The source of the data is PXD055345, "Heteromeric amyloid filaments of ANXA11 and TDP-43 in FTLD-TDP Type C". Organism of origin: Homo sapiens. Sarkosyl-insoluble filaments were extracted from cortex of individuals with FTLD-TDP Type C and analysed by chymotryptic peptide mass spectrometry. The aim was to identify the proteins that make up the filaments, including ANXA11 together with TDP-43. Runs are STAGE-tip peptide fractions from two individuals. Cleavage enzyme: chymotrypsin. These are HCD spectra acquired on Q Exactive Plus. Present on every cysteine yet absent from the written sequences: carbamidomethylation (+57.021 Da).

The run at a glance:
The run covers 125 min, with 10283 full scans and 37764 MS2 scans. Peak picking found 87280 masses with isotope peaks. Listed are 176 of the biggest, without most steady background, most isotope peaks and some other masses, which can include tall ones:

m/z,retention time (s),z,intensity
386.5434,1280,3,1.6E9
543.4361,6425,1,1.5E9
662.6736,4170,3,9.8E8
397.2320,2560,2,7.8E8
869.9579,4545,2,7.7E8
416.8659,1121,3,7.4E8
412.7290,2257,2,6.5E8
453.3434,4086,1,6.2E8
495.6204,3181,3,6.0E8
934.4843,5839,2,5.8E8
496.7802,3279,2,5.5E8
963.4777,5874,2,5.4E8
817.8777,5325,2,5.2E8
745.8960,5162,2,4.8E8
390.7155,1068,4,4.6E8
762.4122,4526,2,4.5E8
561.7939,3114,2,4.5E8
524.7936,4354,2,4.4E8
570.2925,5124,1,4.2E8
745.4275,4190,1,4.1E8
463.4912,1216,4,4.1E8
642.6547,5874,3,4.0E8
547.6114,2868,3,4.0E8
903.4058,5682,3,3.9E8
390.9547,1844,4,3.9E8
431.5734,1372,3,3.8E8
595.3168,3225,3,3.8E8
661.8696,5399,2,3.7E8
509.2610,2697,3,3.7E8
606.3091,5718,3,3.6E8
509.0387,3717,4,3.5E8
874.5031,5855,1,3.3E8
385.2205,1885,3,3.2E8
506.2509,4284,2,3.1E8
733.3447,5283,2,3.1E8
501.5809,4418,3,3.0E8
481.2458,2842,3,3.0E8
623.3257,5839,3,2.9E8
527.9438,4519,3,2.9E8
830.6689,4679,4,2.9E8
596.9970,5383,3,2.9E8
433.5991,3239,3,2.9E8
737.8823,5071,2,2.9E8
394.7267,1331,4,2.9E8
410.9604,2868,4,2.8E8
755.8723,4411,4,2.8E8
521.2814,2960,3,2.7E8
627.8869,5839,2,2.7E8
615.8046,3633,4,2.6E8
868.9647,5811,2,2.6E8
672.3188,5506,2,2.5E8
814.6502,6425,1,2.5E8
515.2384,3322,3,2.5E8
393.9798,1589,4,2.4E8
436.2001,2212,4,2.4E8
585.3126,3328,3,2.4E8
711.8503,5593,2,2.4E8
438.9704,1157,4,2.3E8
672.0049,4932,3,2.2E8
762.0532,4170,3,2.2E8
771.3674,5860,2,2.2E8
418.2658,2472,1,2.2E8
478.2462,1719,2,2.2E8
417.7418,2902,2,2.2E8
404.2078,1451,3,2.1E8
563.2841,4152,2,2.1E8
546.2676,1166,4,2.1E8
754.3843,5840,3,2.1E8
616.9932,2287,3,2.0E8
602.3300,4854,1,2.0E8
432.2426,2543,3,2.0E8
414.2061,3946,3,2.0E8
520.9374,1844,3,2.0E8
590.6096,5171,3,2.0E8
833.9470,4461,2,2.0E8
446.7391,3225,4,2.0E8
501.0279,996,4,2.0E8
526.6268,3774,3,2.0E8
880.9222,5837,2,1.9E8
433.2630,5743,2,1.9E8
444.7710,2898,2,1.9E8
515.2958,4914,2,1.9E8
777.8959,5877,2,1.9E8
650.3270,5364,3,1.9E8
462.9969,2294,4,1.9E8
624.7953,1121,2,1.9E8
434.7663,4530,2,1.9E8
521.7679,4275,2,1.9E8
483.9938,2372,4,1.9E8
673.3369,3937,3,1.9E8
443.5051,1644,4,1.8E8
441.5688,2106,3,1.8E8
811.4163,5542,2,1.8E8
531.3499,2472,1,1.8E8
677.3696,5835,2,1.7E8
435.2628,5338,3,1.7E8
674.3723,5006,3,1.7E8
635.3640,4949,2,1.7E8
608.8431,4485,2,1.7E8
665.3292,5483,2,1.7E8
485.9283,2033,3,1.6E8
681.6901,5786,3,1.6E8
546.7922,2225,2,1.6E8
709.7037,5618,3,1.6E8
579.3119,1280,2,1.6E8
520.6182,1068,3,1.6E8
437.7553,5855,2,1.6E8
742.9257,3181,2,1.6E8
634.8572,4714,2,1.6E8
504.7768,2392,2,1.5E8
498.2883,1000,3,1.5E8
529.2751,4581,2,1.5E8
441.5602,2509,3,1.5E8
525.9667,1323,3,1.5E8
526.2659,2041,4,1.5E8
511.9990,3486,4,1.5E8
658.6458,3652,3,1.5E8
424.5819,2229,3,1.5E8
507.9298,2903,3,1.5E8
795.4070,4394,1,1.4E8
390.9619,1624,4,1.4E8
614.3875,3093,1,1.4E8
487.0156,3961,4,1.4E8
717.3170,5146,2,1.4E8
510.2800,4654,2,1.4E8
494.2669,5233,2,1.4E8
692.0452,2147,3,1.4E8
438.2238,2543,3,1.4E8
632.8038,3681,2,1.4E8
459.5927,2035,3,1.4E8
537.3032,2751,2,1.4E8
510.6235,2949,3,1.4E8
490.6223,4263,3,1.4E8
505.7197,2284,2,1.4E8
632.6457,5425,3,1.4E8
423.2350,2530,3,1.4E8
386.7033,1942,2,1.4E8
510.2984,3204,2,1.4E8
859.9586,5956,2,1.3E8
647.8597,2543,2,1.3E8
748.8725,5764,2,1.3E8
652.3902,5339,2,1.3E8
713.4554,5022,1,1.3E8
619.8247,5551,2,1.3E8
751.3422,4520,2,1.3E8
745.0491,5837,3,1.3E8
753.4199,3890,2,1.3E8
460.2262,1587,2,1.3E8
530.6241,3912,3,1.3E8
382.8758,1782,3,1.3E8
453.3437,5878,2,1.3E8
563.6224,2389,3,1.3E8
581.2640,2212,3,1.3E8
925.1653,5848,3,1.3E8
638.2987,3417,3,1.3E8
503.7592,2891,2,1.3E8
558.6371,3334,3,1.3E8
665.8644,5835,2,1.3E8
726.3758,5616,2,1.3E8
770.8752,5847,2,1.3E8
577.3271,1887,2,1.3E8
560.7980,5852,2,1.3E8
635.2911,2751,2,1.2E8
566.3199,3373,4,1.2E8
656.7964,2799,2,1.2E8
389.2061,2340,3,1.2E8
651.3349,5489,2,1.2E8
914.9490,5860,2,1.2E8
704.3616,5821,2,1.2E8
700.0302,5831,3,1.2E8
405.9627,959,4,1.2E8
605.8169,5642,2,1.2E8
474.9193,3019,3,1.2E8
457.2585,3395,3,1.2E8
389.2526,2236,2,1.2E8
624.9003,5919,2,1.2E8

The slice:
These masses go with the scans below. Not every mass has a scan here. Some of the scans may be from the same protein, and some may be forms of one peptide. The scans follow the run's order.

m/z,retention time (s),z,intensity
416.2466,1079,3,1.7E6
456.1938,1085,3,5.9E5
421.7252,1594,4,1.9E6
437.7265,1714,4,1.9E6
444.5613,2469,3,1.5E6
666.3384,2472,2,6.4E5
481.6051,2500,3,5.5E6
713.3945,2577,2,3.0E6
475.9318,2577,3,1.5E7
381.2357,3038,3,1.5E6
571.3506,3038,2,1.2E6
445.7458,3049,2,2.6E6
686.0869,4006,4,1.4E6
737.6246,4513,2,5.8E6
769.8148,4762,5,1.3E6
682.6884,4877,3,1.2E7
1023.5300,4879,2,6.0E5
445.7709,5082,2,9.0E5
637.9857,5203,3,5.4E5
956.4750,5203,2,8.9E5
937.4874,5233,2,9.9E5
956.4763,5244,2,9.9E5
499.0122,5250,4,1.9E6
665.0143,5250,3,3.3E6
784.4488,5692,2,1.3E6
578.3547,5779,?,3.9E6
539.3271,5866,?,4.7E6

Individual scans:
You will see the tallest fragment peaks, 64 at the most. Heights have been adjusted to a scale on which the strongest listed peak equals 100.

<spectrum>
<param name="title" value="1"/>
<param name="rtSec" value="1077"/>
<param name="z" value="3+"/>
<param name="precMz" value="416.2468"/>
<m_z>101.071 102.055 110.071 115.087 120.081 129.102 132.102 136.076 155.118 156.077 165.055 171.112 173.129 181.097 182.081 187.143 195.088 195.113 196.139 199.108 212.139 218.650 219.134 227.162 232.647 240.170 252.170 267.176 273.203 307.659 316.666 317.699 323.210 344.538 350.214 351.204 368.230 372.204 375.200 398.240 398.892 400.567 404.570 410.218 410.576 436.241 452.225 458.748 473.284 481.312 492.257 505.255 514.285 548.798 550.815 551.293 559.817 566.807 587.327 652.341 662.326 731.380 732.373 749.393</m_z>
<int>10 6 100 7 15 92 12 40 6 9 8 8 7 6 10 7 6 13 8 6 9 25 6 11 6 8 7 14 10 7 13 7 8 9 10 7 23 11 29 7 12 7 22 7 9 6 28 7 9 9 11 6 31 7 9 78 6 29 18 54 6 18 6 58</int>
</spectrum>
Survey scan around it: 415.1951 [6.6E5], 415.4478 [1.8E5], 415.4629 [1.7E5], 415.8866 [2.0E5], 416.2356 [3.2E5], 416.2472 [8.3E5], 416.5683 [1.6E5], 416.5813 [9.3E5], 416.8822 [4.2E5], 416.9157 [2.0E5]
Explained peaks:
101.071 → imm. Q
129.102 → b2^2+
136.076 → imm. Y
171.112 → int PT-CO
181.097 → int PT-H2O
182.081 → y1
199.108 → int PT
240.170 → b2-NH3
375.200 → y6^2+
452.225 → y3
481.312 → b4-NH3
550.815 → y9-H2O^2+
551.293 → y4
559.817 → y9^2+
652.341 → y5
731.380 → y6-H2O
732.373 → y6-NH3
749.393 → y6
Ranked matches:
- KKLQPTVRNY (99%)
Protein: Mitogen-activated protein kinase 10 (MAPK10, P53779) (or a close relative)

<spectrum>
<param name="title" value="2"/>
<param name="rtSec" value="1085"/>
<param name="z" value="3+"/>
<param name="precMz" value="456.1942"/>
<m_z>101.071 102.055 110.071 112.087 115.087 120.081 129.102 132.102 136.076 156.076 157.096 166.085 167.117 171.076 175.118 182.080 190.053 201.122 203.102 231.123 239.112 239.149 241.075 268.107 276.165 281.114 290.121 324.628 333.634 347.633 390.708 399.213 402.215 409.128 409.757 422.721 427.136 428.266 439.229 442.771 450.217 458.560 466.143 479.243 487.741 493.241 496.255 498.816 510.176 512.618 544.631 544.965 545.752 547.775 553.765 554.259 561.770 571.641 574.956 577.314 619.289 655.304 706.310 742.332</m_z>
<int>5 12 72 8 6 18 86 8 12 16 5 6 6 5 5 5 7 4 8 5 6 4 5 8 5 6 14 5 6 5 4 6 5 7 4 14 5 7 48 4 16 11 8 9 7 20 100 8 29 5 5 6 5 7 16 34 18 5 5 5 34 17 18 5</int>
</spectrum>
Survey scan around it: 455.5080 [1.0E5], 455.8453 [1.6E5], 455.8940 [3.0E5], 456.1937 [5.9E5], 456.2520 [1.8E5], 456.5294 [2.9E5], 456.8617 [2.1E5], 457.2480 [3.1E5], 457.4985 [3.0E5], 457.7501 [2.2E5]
Explained peaks:
102.055 → a1
110.071 → imm. H
112.087 → imm. R-NH3
136.076 → imm. Y
182.080 → y1
347.633 → b6-H2O^2+
409.128 → b3-H2O
427.136 → b3
439.229 → y3
510.176 → b4-H2O
554.259 → y4
655.304 → y5
742.332 → y6
Ranked matches:
- ECHTPSTDTRY (99%)
Protein: Immunoglobulin superfamily member 8 (IGSF8, Q969P0)

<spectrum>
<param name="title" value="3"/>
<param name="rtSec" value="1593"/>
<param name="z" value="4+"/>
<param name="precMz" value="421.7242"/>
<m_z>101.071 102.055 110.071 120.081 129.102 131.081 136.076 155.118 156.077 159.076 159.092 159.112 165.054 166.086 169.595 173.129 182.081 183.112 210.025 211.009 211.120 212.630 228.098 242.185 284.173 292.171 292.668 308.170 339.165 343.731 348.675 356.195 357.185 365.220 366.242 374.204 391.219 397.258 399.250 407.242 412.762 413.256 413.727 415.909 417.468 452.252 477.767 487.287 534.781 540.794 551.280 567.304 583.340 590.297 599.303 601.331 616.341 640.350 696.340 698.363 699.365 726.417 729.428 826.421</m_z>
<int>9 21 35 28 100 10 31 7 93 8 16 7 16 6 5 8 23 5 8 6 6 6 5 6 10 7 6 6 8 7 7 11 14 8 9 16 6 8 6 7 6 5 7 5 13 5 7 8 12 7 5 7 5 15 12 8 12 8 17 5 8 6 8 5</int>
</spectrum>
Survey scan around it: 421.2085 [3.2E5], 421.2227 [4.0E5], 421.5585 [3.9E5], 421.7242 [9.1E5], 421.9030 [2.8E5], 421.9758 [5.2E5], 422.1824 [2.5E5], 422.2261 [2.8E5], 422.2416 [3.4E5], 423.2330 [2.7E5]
Explained peaks:
101.071 → imm. Q
102.055 → imm. E
110.071 → imm. H
156.077 → y1
159.092 → imm. W
183.112 → b2-NH3
284.173 → y2
292.171 → y4^2+
356.195 → b4-H2O
374.204 → b4
397.258 → y3
417.468 → prec-NH3^4+
477.767 → y7^2+
487.287 → b5
534.781 → y8^2+
551.280 → b10^2+
583.340 → y4
590.297 → y9-H2O^2+
599.303 → y9^2+
616.341 → b6
698.363 → y5
699.365 → y11^2+
826.421 → y6
Ranked matches:
- KASSIENKQDWIKH (99%)
Protein: Triple functional domain protein (TRIO, O75962)

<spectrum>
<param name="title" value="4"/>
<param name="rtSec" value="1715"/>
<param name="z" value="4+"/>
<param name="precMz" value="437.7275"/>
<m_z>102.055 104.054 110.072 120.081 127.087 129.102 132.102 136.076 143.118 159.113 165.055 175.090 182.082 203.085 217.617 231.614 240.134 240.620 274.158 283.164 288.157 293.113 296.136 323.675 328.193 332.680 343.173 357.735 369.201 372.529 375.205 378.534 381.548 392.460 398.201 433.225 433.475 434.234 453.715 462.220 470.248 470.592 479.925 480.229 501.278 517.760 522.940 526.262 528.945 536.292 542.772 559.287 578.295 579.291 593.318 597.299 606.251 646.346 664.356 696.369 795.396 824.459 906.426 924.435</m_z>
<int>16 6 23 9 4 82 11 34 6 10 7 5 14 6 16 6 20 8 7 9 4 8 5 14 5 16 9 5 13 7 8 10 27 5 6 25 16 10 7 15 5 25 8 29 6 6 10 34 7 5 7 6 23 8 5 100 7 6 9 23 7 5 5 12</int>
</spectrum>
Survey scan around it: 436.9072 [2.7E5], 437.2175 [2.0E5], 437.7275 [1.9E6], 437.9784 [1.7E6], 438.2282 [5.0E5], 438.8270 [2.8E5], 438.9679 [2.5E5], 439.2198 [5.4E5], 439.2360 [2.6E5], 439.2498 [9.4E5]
Explained peaks:
102.055 → a1
104.054 → imm. M
110.072 → imm. H
136.076 → imm. Y
175.090 → int AM-CO
182.082 → y1
203.085 → int AM
231.614 → b4-H2O^2+
240.620 → b4^2+
288.157 → b5-H2O^2+
323.675 → b6-H2O^2+
332.680 → b6^2+
343.173 → b3
398.201 → b7^2+
433.225 → prec-H2O^4+
433.475 → prec-NH3^4+
453.715 → b8-H2O^2+
462.220 → b4-H2O
480.229 → b4
517.760 → b9-H2O^2+
522.940 → b14^3+
526.262 → y4
542.772 → y9^2+
578.295 → y10^2+
579.291 → y5-H2O
593.318 → b5
597.299 → y5
646.346 → b6-H2O
664.356 → b6
696.369 → y6
795.396 → b7
824.459 → y7
906.426 → b8-H2O
924.435 → b8
Ranked matches:
- EGRHIAMEKVASRTY (99%)
Protein: Immunoglobulin superfamily member 8 (IGSF8, Q969P0)

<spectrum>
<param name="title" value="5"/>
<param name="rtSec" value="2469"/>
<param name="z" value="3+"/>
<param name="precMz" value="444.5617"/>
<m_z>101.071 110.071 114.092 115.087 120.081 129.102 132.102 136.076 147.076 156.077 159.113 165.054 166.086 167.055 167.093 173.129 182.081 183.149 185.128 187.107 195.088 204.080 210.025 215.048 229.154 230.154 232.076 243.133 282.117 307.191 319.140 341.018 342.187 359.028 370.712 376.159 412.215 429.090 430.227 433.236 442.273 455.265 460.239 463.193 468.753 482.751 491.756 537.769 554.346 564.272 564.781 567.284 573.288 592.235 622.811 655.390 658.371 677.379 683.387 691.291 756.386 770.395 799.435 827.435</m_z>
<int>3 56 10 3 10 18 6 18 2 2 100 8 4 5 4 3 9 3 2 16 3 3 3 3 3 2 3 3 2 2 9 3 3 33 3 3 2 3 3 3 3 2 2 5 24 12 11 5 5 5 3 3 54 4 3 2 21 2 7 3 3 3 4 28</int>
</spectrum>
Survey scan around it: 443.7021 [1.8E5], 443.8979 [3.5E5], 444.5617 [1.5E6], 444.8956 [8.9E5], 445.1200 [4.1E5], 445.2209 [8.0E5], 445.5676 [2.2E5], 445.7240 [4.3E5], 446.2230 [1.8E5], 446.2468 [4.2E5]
Explained peaks:
110.071 → imm. H
136.076 → imm. Y
159.113 → a2
167.093 → int GH-CO
182.081 → y1
187.107 → b2
195.088 → int GH
282.117 → int SGH
319.140 → y2
342.187 → int ANR
376.159 → y3
463.193 → y4
537.769 → y9^2+
567.284 → b11-NH3^2+
573.288 → y10^2+
592.235 → y5
Ranked matches:
- SVANRLVESGHY (99%)
Protein: Triple functional domain protein (TRIO, O75962)

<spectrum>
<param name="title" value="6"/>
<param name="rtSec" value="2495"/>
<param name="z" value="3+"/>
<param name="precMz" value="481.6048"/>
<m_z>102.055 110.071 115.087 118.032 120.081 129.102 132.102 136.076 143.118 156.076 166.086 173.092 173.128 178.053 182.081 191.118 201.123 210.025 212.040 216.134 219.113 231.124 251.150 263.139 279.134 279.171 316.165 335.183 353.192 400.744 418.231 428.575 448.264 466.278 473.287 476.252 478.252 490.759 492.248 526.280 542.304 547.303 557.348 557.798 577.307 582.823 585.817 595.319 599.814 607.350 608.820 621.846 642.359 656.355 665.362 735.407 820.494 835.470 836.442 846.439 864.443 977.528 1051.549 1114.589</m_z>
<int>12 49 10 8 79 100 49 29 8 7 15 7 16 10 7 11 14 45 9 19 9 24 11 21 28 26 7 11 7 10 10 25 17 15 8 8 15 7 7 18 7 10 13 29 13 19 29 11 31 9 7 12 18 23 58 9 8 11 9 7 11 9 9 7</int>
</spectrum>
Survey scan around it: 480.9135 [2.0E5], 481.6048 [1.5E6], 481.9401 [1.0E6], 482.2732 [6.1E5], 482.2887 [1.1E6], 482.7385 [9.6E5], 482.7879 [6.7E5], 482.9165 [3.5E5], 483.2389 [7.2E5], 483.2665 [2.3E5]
Explained peaks:
102.055 → imm. E
110.071 → imm. H
120.081 → imm. F
132.102 → y1
173.128 → a2
191.118 → int AF-CO
201.123 → b2
216.134 → int SK
219.113 → int AF
251.150 → int HL
279.171 → y2
335.183 → int SKH-H2O
353.192 → int SKH
448.264 → b4-H2O
466.278 → b4
476.252 → int KEAF
547.303 → b9^2+
557.798 → y9^2+
582.823 → b10^2+
607.350 → y5
621.846 → y10^2+
656.355 → b11^2+
665.362 → y11^2+
735.407 → y6
846.439 → y7-H2O
864.443 → y7
977.528 → y8
1114.589 → y9
Ranked matches:
- ISKHLEQKEAFL (99%)
Protein: Triple functional domain protein (TRIO, O75962) (or a close relative)

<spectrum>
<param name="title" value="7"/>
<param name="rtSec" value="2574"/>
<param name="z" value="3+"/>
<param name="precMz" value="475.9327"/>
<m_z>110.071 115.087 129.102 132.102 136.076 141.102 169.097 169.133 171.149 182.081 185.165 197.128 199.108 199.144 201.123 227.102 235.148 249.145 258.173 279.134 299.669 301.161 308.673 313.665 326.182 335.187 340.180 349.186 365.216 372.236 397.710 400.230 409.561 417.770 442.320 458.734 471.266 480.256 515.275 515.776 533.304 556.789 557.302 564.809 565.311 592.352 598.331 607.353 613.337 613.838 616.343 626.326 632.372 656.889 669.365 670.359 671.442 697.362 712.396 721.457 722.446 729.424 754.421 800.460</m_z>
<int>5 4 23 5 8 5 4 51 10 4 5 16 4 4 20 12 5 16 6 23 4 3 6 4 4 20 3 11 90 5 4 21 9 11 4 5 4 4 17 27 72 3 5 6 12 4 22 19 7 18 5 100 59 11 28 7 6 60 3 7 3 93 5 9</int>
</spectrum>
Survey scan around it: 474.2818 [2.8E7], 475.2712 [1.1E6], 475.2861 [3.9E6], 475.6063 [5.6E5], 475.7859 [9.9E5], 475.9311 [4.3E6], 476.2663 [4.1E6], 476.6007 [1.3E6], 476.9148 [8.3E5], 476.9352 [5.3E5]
Explained peaks:
132.102 → y1
141.102 → int AP-CO
169.097 → int AP
169.133 → int VP-CO
197.128 → int VP
199.108 → int PE-CO
227.102 → int PE
249.145 → b5^2+
301.161 → b3
313.665 → b6^2+
340.180 → b7-H2O^2+
349.186 → b7^2+
365.216 → y7^2+
372.236 → a4
397.710 → b8^2+
400.230 → b4
480.256 → b5-NH3
533.304 → y5
598.331 → a6
626.326 → b6
632.372 → y6
669.365 → a7
697.362 → b7
712.396 → y7-NH3
729.424 → y7
800.460 → y8
Ranked matches:
- GRSVPEAPVGRSTL (99%)
Protein: Immunoglobulin superfamily member 8 (IGSF8, Q969P0)

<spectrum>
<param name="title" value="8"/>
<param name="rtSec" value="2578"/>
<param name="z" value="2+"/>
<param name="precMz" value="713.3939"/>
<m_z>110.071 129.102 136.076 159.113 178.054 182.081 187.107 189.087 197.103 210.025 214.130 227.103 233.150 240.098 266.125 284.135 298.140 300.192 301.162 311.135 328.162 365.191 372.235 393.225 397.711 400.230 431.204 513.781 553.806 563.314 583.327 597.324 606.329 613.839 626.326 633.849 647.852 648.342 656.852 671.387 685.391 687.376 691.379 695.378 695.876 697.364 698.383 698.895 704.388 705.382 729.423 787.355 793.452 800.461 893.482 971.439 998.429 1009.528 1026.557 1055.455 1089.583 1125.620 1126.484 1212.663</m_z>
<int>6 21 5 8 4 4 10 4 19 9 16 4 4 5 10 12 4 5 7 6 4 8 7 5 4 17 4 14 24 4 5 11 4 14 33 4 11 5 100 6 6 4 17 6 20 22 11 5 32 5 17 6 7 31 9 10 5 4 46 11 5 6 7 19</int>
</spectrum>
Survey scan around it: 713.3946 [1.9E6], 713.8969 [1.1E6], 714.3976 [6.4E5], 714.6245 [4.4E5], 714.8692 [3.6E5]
The same neutral mass as scan 7, at another charge and at about the same time. Recurring here: that scan's b3, b4, b6, b7, b8^2+, y7 and y8.
Explained peaks:
159.113 → int SV-CO
187.107 → int SV
189.087 → int ST
197.103 → b2-NH3
214.130 → b2
227.103 → int PE
233.150 → y2
284.135 → b3-NH3
298.140 → int PEA
301.162 → b3
372.235 → a4
397.711 → b8^2+
400.230 → b4
513.781 → y10^2+
553.806 → b11^2+
563.314 → y11^2+
597.324 → b12^2+
626.326 → b6
647.852 → b13^2+
697.364 → b7
704.388 → prec-H2O^2+
729.423 → y7
800.461 → y8
893.482 → b9
1009.528 → y10-NH3
1026.557 → y10
1089.583 → b11-NH3
1125.620 → y11
1212.663 → y12
Ranked matches:
- GRSVPEAPVGRSTL (99%)
Protein: Immunoglobulin superfamily member 8 (IGSF8, Q969P0)
Apparently also in the isolation window: QQAQPSPMQHQF (2+), giving b3 328.162, y3 431.204, y6 787.355, y8 971.439

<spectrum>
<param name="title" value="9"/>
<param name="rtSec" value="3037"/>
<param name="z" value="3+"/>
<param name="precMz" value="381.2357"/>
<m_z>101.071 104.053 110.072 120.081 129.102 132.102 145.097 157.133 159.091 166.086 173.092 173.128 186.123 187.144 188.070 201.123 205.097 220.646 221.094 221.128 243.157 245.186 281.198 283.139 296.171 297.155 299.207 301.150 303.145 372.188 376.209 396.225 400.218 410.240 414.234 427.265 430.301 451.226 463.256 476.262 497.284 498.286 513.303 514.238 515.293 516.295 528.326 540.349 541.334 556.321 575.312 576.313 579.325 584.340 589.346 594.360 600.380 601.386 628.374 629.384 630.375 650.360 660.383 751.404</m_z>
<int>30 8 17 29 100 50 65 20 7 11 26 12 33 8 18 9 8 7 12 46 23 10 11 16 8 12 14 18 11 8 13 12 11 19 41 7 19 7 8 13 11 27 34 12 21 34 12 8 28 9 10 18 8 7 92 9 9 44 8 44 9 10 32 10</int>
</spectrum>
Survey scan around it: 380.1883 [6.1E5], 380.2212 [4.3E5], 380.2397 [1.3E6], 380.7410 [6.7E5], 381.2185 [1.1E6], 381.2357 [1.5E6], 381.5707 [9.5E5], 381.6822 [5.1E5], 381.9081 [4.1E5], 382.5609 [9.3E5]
Explained peaks:
101.071 → imm. Q
132.102 → y1
187.144 → y3^2+
245.186 → y2
283.139 → b3-H2O
299.207 → int GKI
301.150 → b3
376.209 → b8-H2O^2+
396.225 → b4-H2O
414.234 → b4
427.265 → int QGKL
430.301 → y4
513.303 → b5
541.334 → y5-NH3
584.340 → b6
751.404 → b8-H2O
Ranked matches:
- DGKIVAQGKLL (99%)
Protein: Triple functional domain protein (TRIO, O75962)

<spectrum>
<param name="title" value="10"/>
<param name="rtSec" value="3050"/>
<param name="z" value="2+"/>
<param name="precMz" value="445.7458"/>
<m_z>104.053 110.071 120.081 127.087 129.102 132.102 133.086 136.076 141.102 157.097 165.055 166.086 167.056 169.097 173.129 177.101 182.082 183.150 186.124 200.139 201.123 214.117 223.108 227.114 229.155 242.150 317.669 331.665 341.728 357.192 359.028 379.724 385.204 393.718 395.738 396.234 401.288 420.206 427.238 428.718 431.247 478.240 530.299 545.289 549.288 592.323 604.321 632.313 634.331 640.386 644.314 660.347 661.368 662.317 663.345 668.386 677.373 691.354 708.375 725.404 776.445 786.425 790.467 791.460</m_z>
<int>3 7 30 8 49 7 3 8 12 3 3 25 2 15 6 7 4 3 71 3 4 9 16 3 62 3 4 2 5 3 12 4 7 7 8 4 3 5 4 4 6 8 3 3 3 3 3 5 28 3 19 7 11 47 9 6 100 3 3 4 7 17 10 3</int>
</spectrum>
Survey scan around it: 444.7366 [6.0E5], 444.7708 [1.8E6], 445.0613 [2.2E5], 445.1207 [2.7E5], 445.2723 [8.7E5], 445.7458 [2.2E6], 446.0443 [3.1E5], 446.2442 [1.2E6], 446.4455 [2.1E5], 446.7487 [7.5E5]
Explained peaks:
120.081 → imm. F
166.086 → y1
186.124 → a2
214.117 → b2
223.108 → y2
427.238 → b4
640.386 → a6
660.347 → y6-NH3
668.386 → b6
677.373 → y6
708.375 → b7-NH3
725.404 → b7
776.445 → y7
Ranked matches:
- NVGRLQGF (99%)
Protein: Triple functional domain protein (TRIO, O75962)

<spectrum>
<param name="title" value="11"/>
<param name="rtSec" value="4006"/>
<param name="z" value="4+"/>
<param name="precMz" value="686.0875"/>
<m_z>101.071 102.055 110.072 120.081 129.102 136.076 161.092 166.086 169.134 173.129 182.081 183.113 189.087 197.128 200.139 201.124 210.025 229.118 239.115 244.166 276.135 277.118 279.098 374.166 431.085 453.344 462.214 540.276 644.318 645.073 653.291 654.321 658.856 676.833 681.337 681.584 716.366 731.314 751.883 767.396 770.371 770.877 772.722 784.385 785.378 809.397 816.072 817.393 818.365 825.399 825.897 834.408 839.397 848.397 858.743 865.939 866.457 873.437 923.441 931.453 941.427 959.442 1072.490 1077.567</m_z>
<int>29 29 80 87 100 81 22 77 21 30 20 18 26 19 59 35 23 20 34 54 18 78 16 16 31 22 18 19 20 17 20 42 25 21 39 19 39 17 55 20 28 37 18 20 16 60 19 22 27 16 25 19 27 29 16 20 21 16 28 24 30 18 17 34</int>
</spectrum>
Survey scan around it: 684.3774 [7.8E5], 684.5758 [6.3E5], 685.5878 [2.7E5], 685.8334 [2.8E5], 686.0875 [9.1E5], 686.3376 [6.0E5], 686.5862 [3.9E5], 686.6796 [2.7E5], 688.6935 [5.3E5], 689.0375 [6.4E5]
Explained peaks:
101.071 → imm. Q
102.055 → imm. E
110.072 → imm. H
120.081 → imm. F
166.086 → y1
173.129 → a2
183.113 → b2-H2O
201.124 → b2
277.118 → y2-H2O
540.276 → b5
681.337 → prec-NH3^4+
681.584 → prec-NH3^4+ M+1
770.371 → y12^2+
770.877 → y12^2+ M+1
772.722 → b21^3+
785.378 → b8
818.365 → y6
825.399 → y13-H2O^2+
825.897 → y13-NH3^2+
834.408 → y13^2+
839.397 → b16-H2O^2+
848.397 → b16^2+
858.743 → b23^3+
931.453 → y7
941.427 → b10-H2O
959.442 → b10
Ranked matches:
- LSTHTSTGSSIQHTQELLKEHEEF isolated at M+2 (90%)
Protein: Triple functional domain protein (TRIO, O75962)

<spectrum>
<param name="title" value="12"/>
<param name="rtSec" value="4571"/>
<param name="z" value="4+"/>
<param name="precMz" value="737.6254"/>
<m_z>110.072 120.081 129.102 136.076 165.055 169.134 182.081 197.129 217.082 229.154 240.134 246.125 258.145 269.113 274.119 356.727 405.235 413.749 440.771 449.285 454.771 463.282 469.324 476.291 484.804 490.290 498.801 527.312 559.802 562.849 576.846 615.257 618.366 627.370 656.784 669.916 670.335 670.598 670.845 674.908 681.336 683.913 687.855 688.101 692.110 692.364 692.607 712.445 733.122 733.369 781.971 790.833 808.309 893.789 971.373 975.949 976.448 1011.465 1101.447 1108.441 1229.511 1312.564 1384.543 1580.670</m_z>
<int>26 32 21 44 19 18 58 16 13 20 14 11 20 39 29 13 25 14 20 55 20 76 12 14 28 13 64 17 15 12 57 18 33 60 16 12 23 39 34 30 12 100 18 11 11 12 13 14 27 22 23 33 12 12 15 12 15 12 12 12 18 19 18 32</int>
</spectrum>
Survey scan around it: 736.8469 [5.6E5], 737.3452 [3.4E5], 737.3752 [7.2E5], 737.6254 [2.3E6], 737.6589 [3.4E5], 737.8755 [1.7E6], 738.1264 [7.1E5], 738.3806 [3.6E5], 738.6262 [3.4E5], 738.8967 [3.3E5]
Explained peaks: nothing assigned
Ranked matches: no reliable match

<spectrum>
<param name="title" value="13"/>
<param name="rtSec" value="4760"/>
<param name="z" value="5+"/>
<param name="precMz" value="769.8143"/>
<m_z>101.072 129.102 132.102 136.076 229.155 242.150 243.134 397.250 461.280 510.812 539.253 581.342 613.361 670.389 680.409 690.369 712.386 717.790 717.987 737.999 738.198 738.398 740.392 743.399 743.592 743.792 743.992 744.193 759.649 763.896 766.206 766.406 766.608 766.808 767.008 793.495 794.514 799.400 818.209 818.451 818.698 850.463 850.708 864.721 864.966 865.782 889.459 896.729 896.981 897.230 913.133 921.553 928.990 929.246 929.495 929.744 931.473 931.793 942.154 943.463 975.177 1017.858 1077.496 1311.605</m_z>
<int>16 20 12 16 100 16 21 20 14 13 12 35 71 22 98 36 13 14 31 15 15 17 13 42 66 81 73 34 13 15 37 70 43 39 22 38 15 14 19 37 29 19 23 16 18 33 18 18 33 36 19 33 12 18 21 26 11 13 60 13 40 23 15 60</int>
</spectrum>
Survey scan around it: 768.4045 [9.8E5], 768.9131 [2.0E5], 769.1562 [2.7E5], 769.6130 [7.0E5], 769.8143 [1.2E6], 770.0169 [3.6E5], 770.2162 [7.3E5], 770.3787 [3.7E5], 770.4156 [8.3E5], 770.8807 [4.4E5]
Explained peaks:
101.072 → imm. Q
132.102 → y1
243.134 → y2-H2O
397.250 → b7^2+
461.280 → b8^2+
510.812 → b9^2+
581.342 → b5
680.409 → b6
738.398 → y35^5+
766.206 → prec-NH3^5+
766.406 → prec-NH3^5+ M+1
766.608 → prec-NH3^5+ M+2
766.808 → prec-NH3^5+ M+3
793.495 → b7
865.782 → y24^3+
889.459 → y25^3+
913.133 → y26^3+
921.553 → b8
942.154 → y27^3+
975.177 → y28^3+
1017.858 → y29^3+
Ranked matches:
- RVLPDVLQVSAAPPGPRGRQAPTSPPRMTVHEGQEL isolated at M+1 (90%)
Protein: Immunoglobulin superfamily member 8 (IGSF8, Q969P0)

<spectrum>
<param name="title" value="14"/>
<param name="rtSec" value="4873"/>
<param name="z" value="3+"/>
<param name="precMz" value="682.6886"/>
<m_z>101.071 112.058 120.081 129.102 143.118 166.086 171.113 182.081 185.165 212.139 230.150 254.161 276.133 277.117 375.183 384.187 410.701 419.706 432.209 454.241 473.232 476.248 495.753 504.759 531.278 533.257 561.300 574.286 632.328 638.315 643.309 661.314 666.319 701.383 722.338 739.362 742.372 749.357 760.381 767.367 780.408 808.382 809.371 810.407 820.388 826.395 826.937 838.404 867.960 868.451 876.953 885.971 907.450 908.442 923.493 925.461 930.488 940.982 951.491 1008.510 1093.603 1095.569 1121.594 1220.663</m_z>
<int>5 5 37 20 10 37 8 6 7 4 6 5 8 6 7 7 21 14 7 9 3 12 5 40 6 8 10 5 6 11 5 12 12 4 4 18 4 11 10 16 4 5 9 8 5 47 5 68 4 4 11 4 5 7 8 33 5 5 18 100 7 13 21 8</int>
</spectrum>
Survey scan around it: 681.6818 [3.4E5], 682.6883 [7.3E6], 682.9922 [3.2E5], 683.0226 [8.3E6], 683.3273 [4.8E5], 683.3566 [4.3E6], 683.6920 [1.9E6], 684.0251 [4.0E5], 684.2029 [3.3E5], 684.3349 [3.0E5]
Explained peaks:
101.071 → imm. Q
120.081 → imm. F
143.118 → int LG-CO
166.086 → y1
171.113 → int LG
212.139 → int TK-H2O
230.150 → int TK
254.161 → b2
276.133 → y2-H2O
277.117 → y2-NH3
375.183 → b7-H2O^2+
384.187 → b7^2+
410.701 → b8-H2O^2+
419.706 → b8^2+
432.209 → int STKD
454.241 → b4
473.232 → int KDTQ
476.248 → b9^2+
495.753 → b10-H2O^2+
504.759 → b10^2+
561.300 → b11^2+
638.315 → y5
666.319 → b6
722.338 → y6-NH3
739.362 → y6
749.357 → b7-H2O
767.367 → b7
808.382 → y7-H2O
809.371 → y7-NH3
810.407 → a8
820.388 → b8-H2O
826.395 → y7
838.404 → b8
867.960 → b17-H2O^2+
868.451 → b17-NH3^2+
876.953 → b17^2+
907.450 → y8-H2O
908.442 → y8-NH3
923.493 → a9
925.461 → y8
940.982 → b18^2+
951.491 → b9
1008.510 → b10
1093.603 → a11
1095.569 → y10
1121.594 → b11
1220.663 → b12
Ranked matches:
- RPEAPDTALGIVSTKDTQF (99%)
Protein: Immunoglobulin superfamily member 8 (IGSF8, Q969P0)

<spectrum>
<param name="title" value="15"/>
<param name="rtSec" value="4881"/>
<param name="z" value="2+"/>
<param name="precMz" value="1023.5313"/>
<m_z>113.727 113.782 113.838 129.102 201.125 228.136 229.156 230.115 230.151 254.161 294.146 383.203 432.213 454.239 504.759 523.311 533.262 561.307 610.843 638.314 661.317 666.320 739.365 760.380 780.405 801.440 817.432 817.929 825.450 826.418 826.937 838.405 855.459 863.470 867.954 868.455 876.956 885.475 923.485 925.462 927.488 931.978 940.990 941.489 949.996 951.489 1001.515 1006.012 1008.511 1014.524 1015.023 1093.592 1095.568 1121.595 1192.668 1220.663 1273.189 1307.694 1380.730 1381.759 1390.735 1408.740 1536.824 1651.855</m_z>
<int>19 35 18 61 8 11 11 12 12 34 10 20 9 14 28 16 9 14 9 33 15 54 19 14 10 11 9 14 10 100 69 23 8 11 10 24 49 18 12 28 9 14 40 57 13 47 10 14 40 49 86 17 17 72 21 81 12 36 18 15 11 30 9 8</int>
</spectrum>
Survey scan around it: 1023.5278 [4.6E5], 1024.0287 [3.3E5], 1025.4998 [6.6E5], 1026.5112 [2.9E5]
The same neutral mass as scan 14, in a different charge state and at about the same time. The peaks in common include that scan's b11^2+, b12, b17^2+, b18^2+, y5, y6, y8 and y10.
Explained peaks:
230.115 → int TQ
230.151 → int TK
254.161 → b2
294.146 → y2
383.203 → b3
454.239 → b4
504.759 → b10^2+
561.307 → b11^2+
638.314 → y5
666.320 → b6
739.365 → y6
817.432 → b16-H2O^2+
817.929 → b16-NH3^2+
838.405 → b8
867.954 → b17-H2O^2+
876.956 → b17^2+
925.462 → y8
931.978 → b18-H2O^2+
940.990 → b18^2+
941.489 → b18^2+ M+1
951.489 → b9
1008.511 → b10
1014.524 → prec-H2O^2+
1015.023 → prec-NH3^2+
1093.592 → a11
1095.568 → y10
1121.595 → b11
1192.668 → a12
1220.663 → b12
1307.694 → b13
1380.730 → y13
1390.735 → b14-H2O
1408.740 → b14
1536.824 → b15
1651.855 → b16
Ranked matches:
- RPEAPDTALGIVSTKDTQF (99%)
Protein: Immunoglobulin superfamily member 8 (IGSF8, Q969P0)

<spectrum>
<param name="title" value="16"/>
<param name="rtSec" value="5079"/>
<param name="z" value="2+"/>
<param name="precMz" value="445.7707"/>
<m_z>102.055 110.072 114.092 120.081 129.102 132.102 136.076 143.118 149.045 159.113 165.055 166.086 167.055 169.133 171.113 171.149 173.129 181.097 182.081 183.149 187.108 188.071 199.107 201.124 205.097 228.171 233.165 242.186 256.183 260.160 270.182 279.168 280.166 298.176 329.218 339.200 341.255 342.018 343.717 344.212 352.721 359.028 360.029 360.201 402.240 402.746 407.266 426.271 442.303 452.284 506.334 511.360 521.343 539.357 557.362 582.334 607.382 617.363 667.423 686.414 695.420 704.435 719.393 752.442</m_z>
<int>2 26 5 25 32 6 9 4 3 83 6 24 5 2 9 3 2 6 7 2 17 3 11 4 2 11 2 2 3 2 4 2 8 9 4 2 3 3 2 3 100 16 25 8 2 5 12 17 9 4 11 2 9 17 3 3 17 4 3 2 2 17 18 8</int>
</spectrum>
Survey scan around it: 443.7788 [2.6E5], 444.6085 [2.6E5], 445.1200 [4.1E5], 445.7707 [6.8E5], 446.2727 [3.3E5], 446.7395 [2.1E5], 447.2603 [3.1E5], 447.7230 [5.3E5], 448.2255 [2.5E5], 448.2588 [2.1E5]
Explained peaks:
120.081 → imm. F
159.113 → a2
166.086 → y1
171.113 → int PT-CO
173.129 → int TV-CO
181.097 → int PT-H2O
187.108 → b2
199.107 → int PT
201.124 → int TV
228.171 → int VK
242.186 → int KL
279.168 → y2
298.176 → b6-NH3^2+
329.218 → int TVK
341.255 → int VKL
343.717 → y6-H2O^2+
344.212 → y6-NH3^2+
352.721 → y6^2+
407.266 → y3
426.271 → int PTVK
442.303 → int TVKL
506.334 → y4
539.357 → int PTVKL
607.382 → y5
704.435 → y6
Ranked matches:
- SVPTVKLF (90%)

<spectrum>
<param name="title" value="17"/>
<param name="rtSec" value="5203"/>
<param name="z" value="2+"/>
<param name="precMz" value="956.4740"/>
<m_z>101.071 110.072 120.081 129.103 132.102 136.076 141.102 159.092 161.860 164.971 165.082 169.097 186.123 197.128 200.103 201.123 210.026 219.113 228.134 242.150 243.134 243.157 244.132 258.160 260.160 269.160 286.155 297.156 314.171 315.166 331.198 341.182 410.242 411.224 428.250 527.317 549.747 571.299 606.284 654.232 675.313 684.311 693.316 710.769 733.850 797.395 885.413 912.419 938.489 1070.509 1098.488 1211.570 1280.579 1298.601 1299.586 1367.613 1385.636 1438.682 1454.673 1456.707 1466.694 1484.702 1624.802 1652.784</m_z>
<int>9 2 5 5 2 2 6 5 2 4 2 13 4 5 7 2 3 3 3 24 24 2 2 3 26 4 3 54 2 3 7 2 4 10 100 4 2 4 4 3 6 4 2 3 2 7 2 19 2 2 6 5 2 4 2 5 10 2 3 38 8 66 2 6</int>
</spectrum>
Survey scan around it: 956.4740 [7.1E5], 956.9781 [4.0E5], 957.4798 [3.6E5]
Explained peaks:
101.071 → imm. Q
132.102 → y1
141.102 → int PA-CO
159.092 → imm. W
169.097 → int PA
197.128 → int VP
200.103 → int AQ
201.123 → int LS
242.150 → y2-H2O
243.134 → y2-NH3
258.160 → a2
260.160 → y2
286.155 → b2
297.156 → int PAQ
314.171 → y3-NH3
331.198 → y3
410.242 → y4-H2O
411.224 → y4-NH3
428.250 → y4
527.317 → y5
549.747 → b9^2+
571.299 → b4
606.284 → b10^2+
684.311 → b12-H2O^2+
693.316 → b12^2+
733.850 → b13-H2O^2+
797.395 → b6
912.419 → b7
1098.488 → b9
1211.570 → b10
1280.579 → b11-H2O
1298.601 → b11
1367.613 → b12-H2O
1385.636 → b12
1456.707 → a13
1466.694 → b13-H2O
1484.702 → b13
1624.802 → a15
1652.784 → b15
Ranked matches:
- WVERPEDGELSSVPAQL (99%)
Protein: Immunoglobulin superfamily member 8 (IGSF8, Q969P0)

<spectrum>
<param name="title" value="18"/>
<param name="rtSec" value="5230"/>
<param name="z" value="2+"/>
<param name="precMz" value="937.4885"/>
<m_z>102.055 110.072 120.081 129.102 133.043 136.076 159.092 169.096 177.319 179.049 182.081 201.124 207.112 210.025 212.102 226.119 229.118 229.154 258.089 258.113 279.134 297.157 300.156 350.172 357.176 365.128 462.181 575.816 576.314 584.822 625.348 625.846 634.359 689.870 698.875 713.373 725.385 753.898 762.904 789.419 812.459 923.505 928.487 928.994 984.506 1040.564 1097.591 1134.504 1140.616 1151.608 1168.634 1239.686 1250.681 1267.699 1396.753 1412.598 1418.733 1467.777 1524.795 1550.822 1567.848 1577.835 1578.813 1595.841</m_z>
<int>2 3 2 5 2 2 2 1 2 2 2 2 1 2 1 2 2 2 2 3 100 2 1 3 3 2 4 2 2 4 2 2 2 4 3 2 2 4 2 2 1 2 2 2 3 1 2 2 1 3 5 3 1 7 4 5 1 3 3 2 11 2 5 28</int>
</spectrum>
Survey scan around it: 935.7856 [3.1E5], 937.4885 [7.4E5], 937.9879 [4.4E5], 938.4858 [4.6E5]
Explained peaks:
102.055 → imm. E
136.076 → imm. Y
169.096 → int AP
182.081 → y1
201.124 → int EV-CO
226.119 → int GAP
229.118 → int EV
258.113 → b2
279.134 → y2
297.157 → int AGAP
300.156 → int DLA
350.172 → y3
357.176 → b3
575.816 → b11-H2O^2+
576.314 → b11-NH3^2+
584.822 → b11^2+
625.348 → b12-H2O^2+
625.846 → b12-NH3^2+
634.359 → b12^2+
689.870 → b13-H2O^2+
698.875 → b13^2+
725.385 → b14-H2O^2+
753.898 → b15-H2O^2+
762.904 → b15^2+
789.419 → b16-H2O^2+
928.487 → prec-H2O^2+
928.994 → prec-H2O^2+ M+1
984.506 → b9
1097.591 → b10
1151.608 → b11-NH3
1168.634 → b11
1250.681 → b12-NH3
1267.699 → b12
1396.753 → b13
1418.733 → y14
1467.777 → b14
1524.795 → b15
1567.848 → a16
1577.835 → b16-H2O
1578.813 → b16-NH3
1595.841 → b16
Ranked matches:
- QEVVGIRSDLAVEAGAPY (99%)
Protein: Immunoglobulin superfamily member 8 (IGSF8, Q969P0)

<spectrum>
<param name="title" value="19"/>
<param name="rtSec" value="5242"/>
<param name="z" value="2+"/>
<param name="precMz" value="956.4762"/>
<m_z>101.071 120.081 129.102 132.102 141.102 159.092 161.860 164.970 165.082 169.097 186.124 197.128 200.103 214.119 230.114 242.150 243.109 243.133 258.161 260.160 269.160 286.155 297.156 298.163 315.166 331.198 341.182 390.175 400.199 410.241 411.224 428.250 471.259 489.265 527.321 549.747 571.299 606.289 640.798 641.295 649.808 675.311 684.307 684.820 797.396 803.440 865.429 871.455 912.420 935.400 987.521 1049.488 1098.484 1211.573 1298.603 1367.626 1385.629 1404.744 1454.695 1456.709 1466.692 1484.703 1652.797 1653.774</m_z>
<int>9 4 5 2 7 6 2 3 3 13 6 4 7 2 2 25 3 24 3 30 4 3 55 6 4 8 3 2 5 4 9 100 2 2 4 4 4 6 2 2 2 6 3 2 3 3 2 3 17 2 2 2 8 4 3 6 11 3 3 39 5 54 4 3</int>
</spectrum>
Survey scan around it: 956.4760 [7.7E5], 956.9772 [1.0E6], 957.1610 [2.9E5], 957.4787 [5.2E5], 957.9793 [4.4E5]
The same precursor as scan 17. Shared peaks include scan 17's b12, b13, b15, y1, y2, y3, y4 and y5.
Explained peaks:
101.071 → imm. Q
132.102 → y1
141.102 → int PA-CO
159.092 → imm. W
169.097 → int PA
197.128 → int VP
200.103 → int AQ
242.150 → y2-H2O
243.133 → y2-NH3
258.161 → a2
260.160 → y2
286.155 → b2
297.156 → int PAQ
331.198 → y3
410.241 → y4-H2O
411.224 → y4-NH3
428.250 → y4
527.321 → y5
549.747 → b9^2+
571.299 → b4
606.289 → b10^2+
640.798 → b11-H2O^2+
641.295 → b11-NH3^2+
649.808 → b11^2+
797.396 → b6
912.420 → b7
1098.484 → b9
1211.573 → b10
1298.603 → b11
1367.626 → b12-H2O
1385.629 → b12
1456.709 → a13
1466.692 → b13-H2O
1484.703 → b13
1652.797 → b15
Ranked matches:
- WVERPEDGELSSVPAQL (99%)
Protein: Immunoglobulin superfamily member 8 (IGSF8, Q969P0)

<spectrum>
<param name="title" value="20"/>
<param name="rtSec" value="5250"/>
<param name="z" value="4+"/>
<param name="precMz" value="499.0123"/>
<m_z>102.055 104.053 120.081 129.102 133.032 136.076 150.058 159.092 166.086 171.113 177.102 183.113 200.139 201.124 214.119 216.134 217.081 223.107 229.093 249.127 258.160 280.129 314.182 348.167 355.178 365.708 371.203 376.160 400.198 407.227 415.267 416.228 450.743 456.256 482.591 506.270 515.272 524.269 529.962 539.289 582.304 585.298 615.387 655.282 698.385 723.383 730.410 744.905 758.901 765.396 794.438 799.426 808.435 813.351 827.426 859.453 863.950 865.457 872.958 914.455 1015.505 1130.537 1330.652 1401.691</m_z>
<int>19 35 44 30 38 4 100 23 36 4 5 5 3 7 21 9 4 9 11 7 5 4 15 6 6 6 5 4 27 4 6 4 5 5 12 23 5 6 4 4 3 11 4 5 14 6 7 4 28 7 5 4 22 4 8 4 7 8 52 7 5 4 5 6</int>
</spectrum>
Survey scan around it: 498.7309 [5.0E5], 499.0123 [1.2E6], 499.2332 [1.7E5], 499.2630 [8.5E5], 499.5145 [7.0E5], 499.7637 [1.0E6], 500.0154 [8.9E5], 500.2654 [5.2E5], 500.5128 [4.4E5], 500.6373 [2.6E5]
Explained peaks:
102.055 → imm. E
104.053 → imm. M
150.058 → y1
171.113 → int AV
183.113 → int SL-H2O
200.139 → int KA
201.124 → int SL
216.134 → b2
217.081 → int DT
249.127 → y2
365.708 → b7^2+
407.227 → b8-H2O^2+
415.267 → b4
416.228 → b8^2+
450.743 → b9-H2O^2+
456.256 → int ERAV
482.591 → b13^3+
506.270 → b14^3+
524.269 → b10^2+
539.289 → b15^3+
582.304 → b16^3+
615.387 → b6
723.383 → b13^2+
730.410 → b7
758.901 → b14^2+
799.426 → b15-H2O^2+
808.435 → b15^2+
863.950 → b16-H2O^2+
872.958 → b16^2+
Ranked matches:
- SKKASLDTSELERAVEVM (99%)
Protein: Triple functional domain protein (TRIO, O75962)

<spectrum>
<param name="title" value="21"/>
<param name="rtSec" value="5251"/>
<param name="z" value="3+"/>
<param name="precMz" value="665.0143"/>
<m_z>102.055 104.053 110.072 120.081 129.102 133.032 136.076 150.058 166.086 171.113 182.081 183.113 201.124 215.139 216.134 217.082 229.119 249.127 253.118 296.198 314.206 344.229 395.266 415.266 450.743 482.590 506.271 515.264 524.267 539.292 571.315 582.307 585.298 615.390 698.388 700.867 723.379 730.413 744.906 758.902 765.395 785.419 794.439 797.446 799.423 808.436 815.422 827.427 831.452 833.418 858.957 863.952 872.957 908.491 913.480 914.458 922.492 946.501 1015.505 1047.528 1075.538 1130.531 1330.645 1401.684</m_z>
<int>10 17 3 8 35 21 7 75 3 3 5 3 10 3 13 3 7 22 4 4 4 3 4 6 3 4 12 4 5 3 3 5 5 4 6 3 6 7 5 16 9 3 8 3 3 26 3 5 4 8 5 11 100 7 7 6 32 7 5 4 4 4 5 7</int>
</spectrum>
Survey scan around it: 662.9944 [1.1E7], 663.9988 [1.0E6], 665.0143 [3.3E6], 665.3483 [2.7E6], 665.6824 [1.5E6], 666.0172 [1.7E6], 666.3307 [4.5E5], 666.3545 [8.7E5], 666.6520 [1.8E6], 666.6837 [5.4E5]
The same neutral mass as scan 20, at another charge and at about the same time. Recurring here: that scan's b7, b10^2+, b13^2+, b14^2+, b15^2+, b16^2+, y1 and y2.
Explained peaks:
102.055 → imm. E
104.053 → imm. M
150.058 → y1
171.113 → int AV
183.113 → int SL-H2O
201.124 → int SL
216.134 → b2
217.082 → int DT
229.119 → int LD
249.127 → y2
344.229 → b3
415.266 → b4
450.743 → b9-H2O^2+
515.264 → b10-H2O^2+
524.267 → b10^2+
723.379 → b13^2+
730.413 → b7
758.902 → b14^2+
799.423 → b15-H2O^2+
808.436 → b15^2+
831.452 → b8
833.418 → y7
863.952 → b16-H2O^2+
872.957 → b16^2+
913.480 → b17-H2O^2+
922.492 → b17^2+
946.501 → y8
1047.528 → b10
1075.538 → y9
Ranked matches:
- SKKASLDTSELERAVEVM (99%)
Protein: Triple functional domain protein (TRIO, O75962)

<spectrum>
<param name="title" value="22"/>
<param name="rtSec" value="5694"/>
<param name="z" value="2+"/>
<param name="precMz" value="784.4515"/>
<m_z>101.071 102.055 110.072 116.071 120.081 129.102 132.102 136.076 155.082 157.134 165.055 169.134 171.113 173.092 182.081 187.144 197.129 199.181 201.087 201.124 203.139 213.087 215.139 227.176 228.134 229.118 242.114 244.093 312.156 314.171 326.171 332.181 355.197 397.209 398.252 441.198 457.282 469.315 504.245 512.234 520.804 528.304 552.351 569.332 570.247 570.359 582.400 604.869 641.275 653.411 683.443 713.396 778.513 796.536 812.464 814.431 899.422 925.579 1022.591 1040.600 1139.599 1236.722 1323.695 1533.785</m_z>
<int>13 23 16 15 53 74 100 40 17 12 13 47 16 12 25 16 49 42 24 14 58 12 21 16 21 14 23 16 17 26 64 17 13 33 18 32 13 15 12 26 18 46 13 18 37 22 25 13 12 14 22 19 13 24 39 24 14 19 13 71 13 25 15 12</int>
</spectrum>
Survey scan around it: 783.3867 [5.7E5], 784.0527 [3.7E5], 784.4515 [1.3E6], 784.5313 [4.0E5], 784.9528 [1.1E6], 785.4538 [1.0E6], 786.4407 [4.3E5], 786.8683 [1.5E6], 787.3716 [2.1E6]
Explained peaks:
102.055 → imm. E
132.102 → y1
199.181 → a2
203.139 → y2
227.176 → b2
312.156 → int DPV
314.171 → y3-H2O
326.171 → int PVE
332.181 → y3
397.209 → int PVEA
441.198 → int EDPV
469.315 → b4
520.804 → b9^2+
528.304 → y5
569.332 → b10^2+
582.400 → b5
683.443 → b6
778.513 → b7-H2O
796.536 → b7
925.579 → b8
1022.591 → b9-H2O
1040.600 → b9
1236.722 → b11
Ranked matches:
- LIKNLTIEDPVEAL (99%)
Protein: Regulator of G-protein signaling 7 (RGS7, P49802)

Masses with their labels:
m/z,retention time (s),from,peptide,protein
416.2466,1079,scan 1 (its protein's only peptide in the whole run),KKLQPTVRNY,MAPK10 (or a close relative) (rests on one peptide)
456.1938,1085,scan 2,ECHTPSTDTRY,IGSF8
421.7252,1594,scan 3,KASSIENKQDWIKH,TRIO
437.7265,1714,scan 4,EGRHIAMEKVASRTY,IGSF8
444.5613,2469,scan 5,SVANRLVESGHY,TRIO
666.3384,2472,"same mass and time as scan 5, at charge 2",SVANRLVESGHY,TRIO
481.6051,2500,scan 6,ISKHLEQKEAFL,TRIO (or a close relative)
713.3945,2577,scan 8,GRSVPEAPVGRSTL,IGSF8
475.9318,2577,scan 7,GRSVPEAPVGRSTL,IGSF8
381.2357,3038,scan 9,DGKIVAQGKLL,TRIO
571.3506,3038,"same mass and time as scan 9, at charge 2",DGKIVAQGKLL,TRIO
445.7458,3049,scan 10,NVGRLQGF,TRIO
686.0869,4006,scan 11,LSTHTSTGSSIQHTQELLKEHEEF isolated at M+2,TRIO
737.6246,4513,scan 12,not assigned,-
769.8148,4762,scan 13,RVLPDVLQVSAAPPGPRGRQAPTSPPRMTVHEGQEL isolated at M+1,IGSF8
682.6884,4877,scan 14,RPEAPDTALGIVSTKDTQF,IGSF8
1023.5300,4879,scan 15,RPEAPDTALGIVSTKDTQF,IGSF8
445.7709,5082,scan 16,SVPTVKLF,-
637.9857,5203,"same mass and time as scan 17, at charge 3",WVERPEDGELSSVPAQL,IGSF8
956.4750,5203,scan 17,WVERPEDGELSSVPAQL,IGSF8
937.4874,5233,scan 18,QEVVGIRSDLAVEAGAPY,IGSF8
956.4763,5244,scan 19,WVERPEDGELSSVPAQL,IGSF8
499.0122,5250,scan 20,SKKASLDTSELERAVEVM,TRIO
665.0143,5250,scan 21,SKKASLDTSELERAVEVM,TRIO
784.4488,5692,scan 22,LIKNLTIEDPVEAL,RGS7
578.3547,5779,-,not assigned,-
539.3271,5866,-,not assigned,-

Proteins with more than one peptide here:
- Scans 2, 4, 7, 8, 13, 14, 15, 17, 18 and 19: 7 peptides of Immunoglobulin superfamily member 8 (IGSF8, Q969P0). These scans cover residues 68-86, 126-136, 147-182, 203-234, 375-389 and 480-496 of its 613 residues.
- Scans 3, 5, 6, 9, 10, 11, 20 and 21: 7 peptides of Triple functional domain protein (TRIO, O75962). These scans cover residues 403-414, 1060-1071, 1162-1185, 1572-1585, 2118-2135 and 2147-2165 of its 3097 residues. 1 of the peptides could also come from a close relative.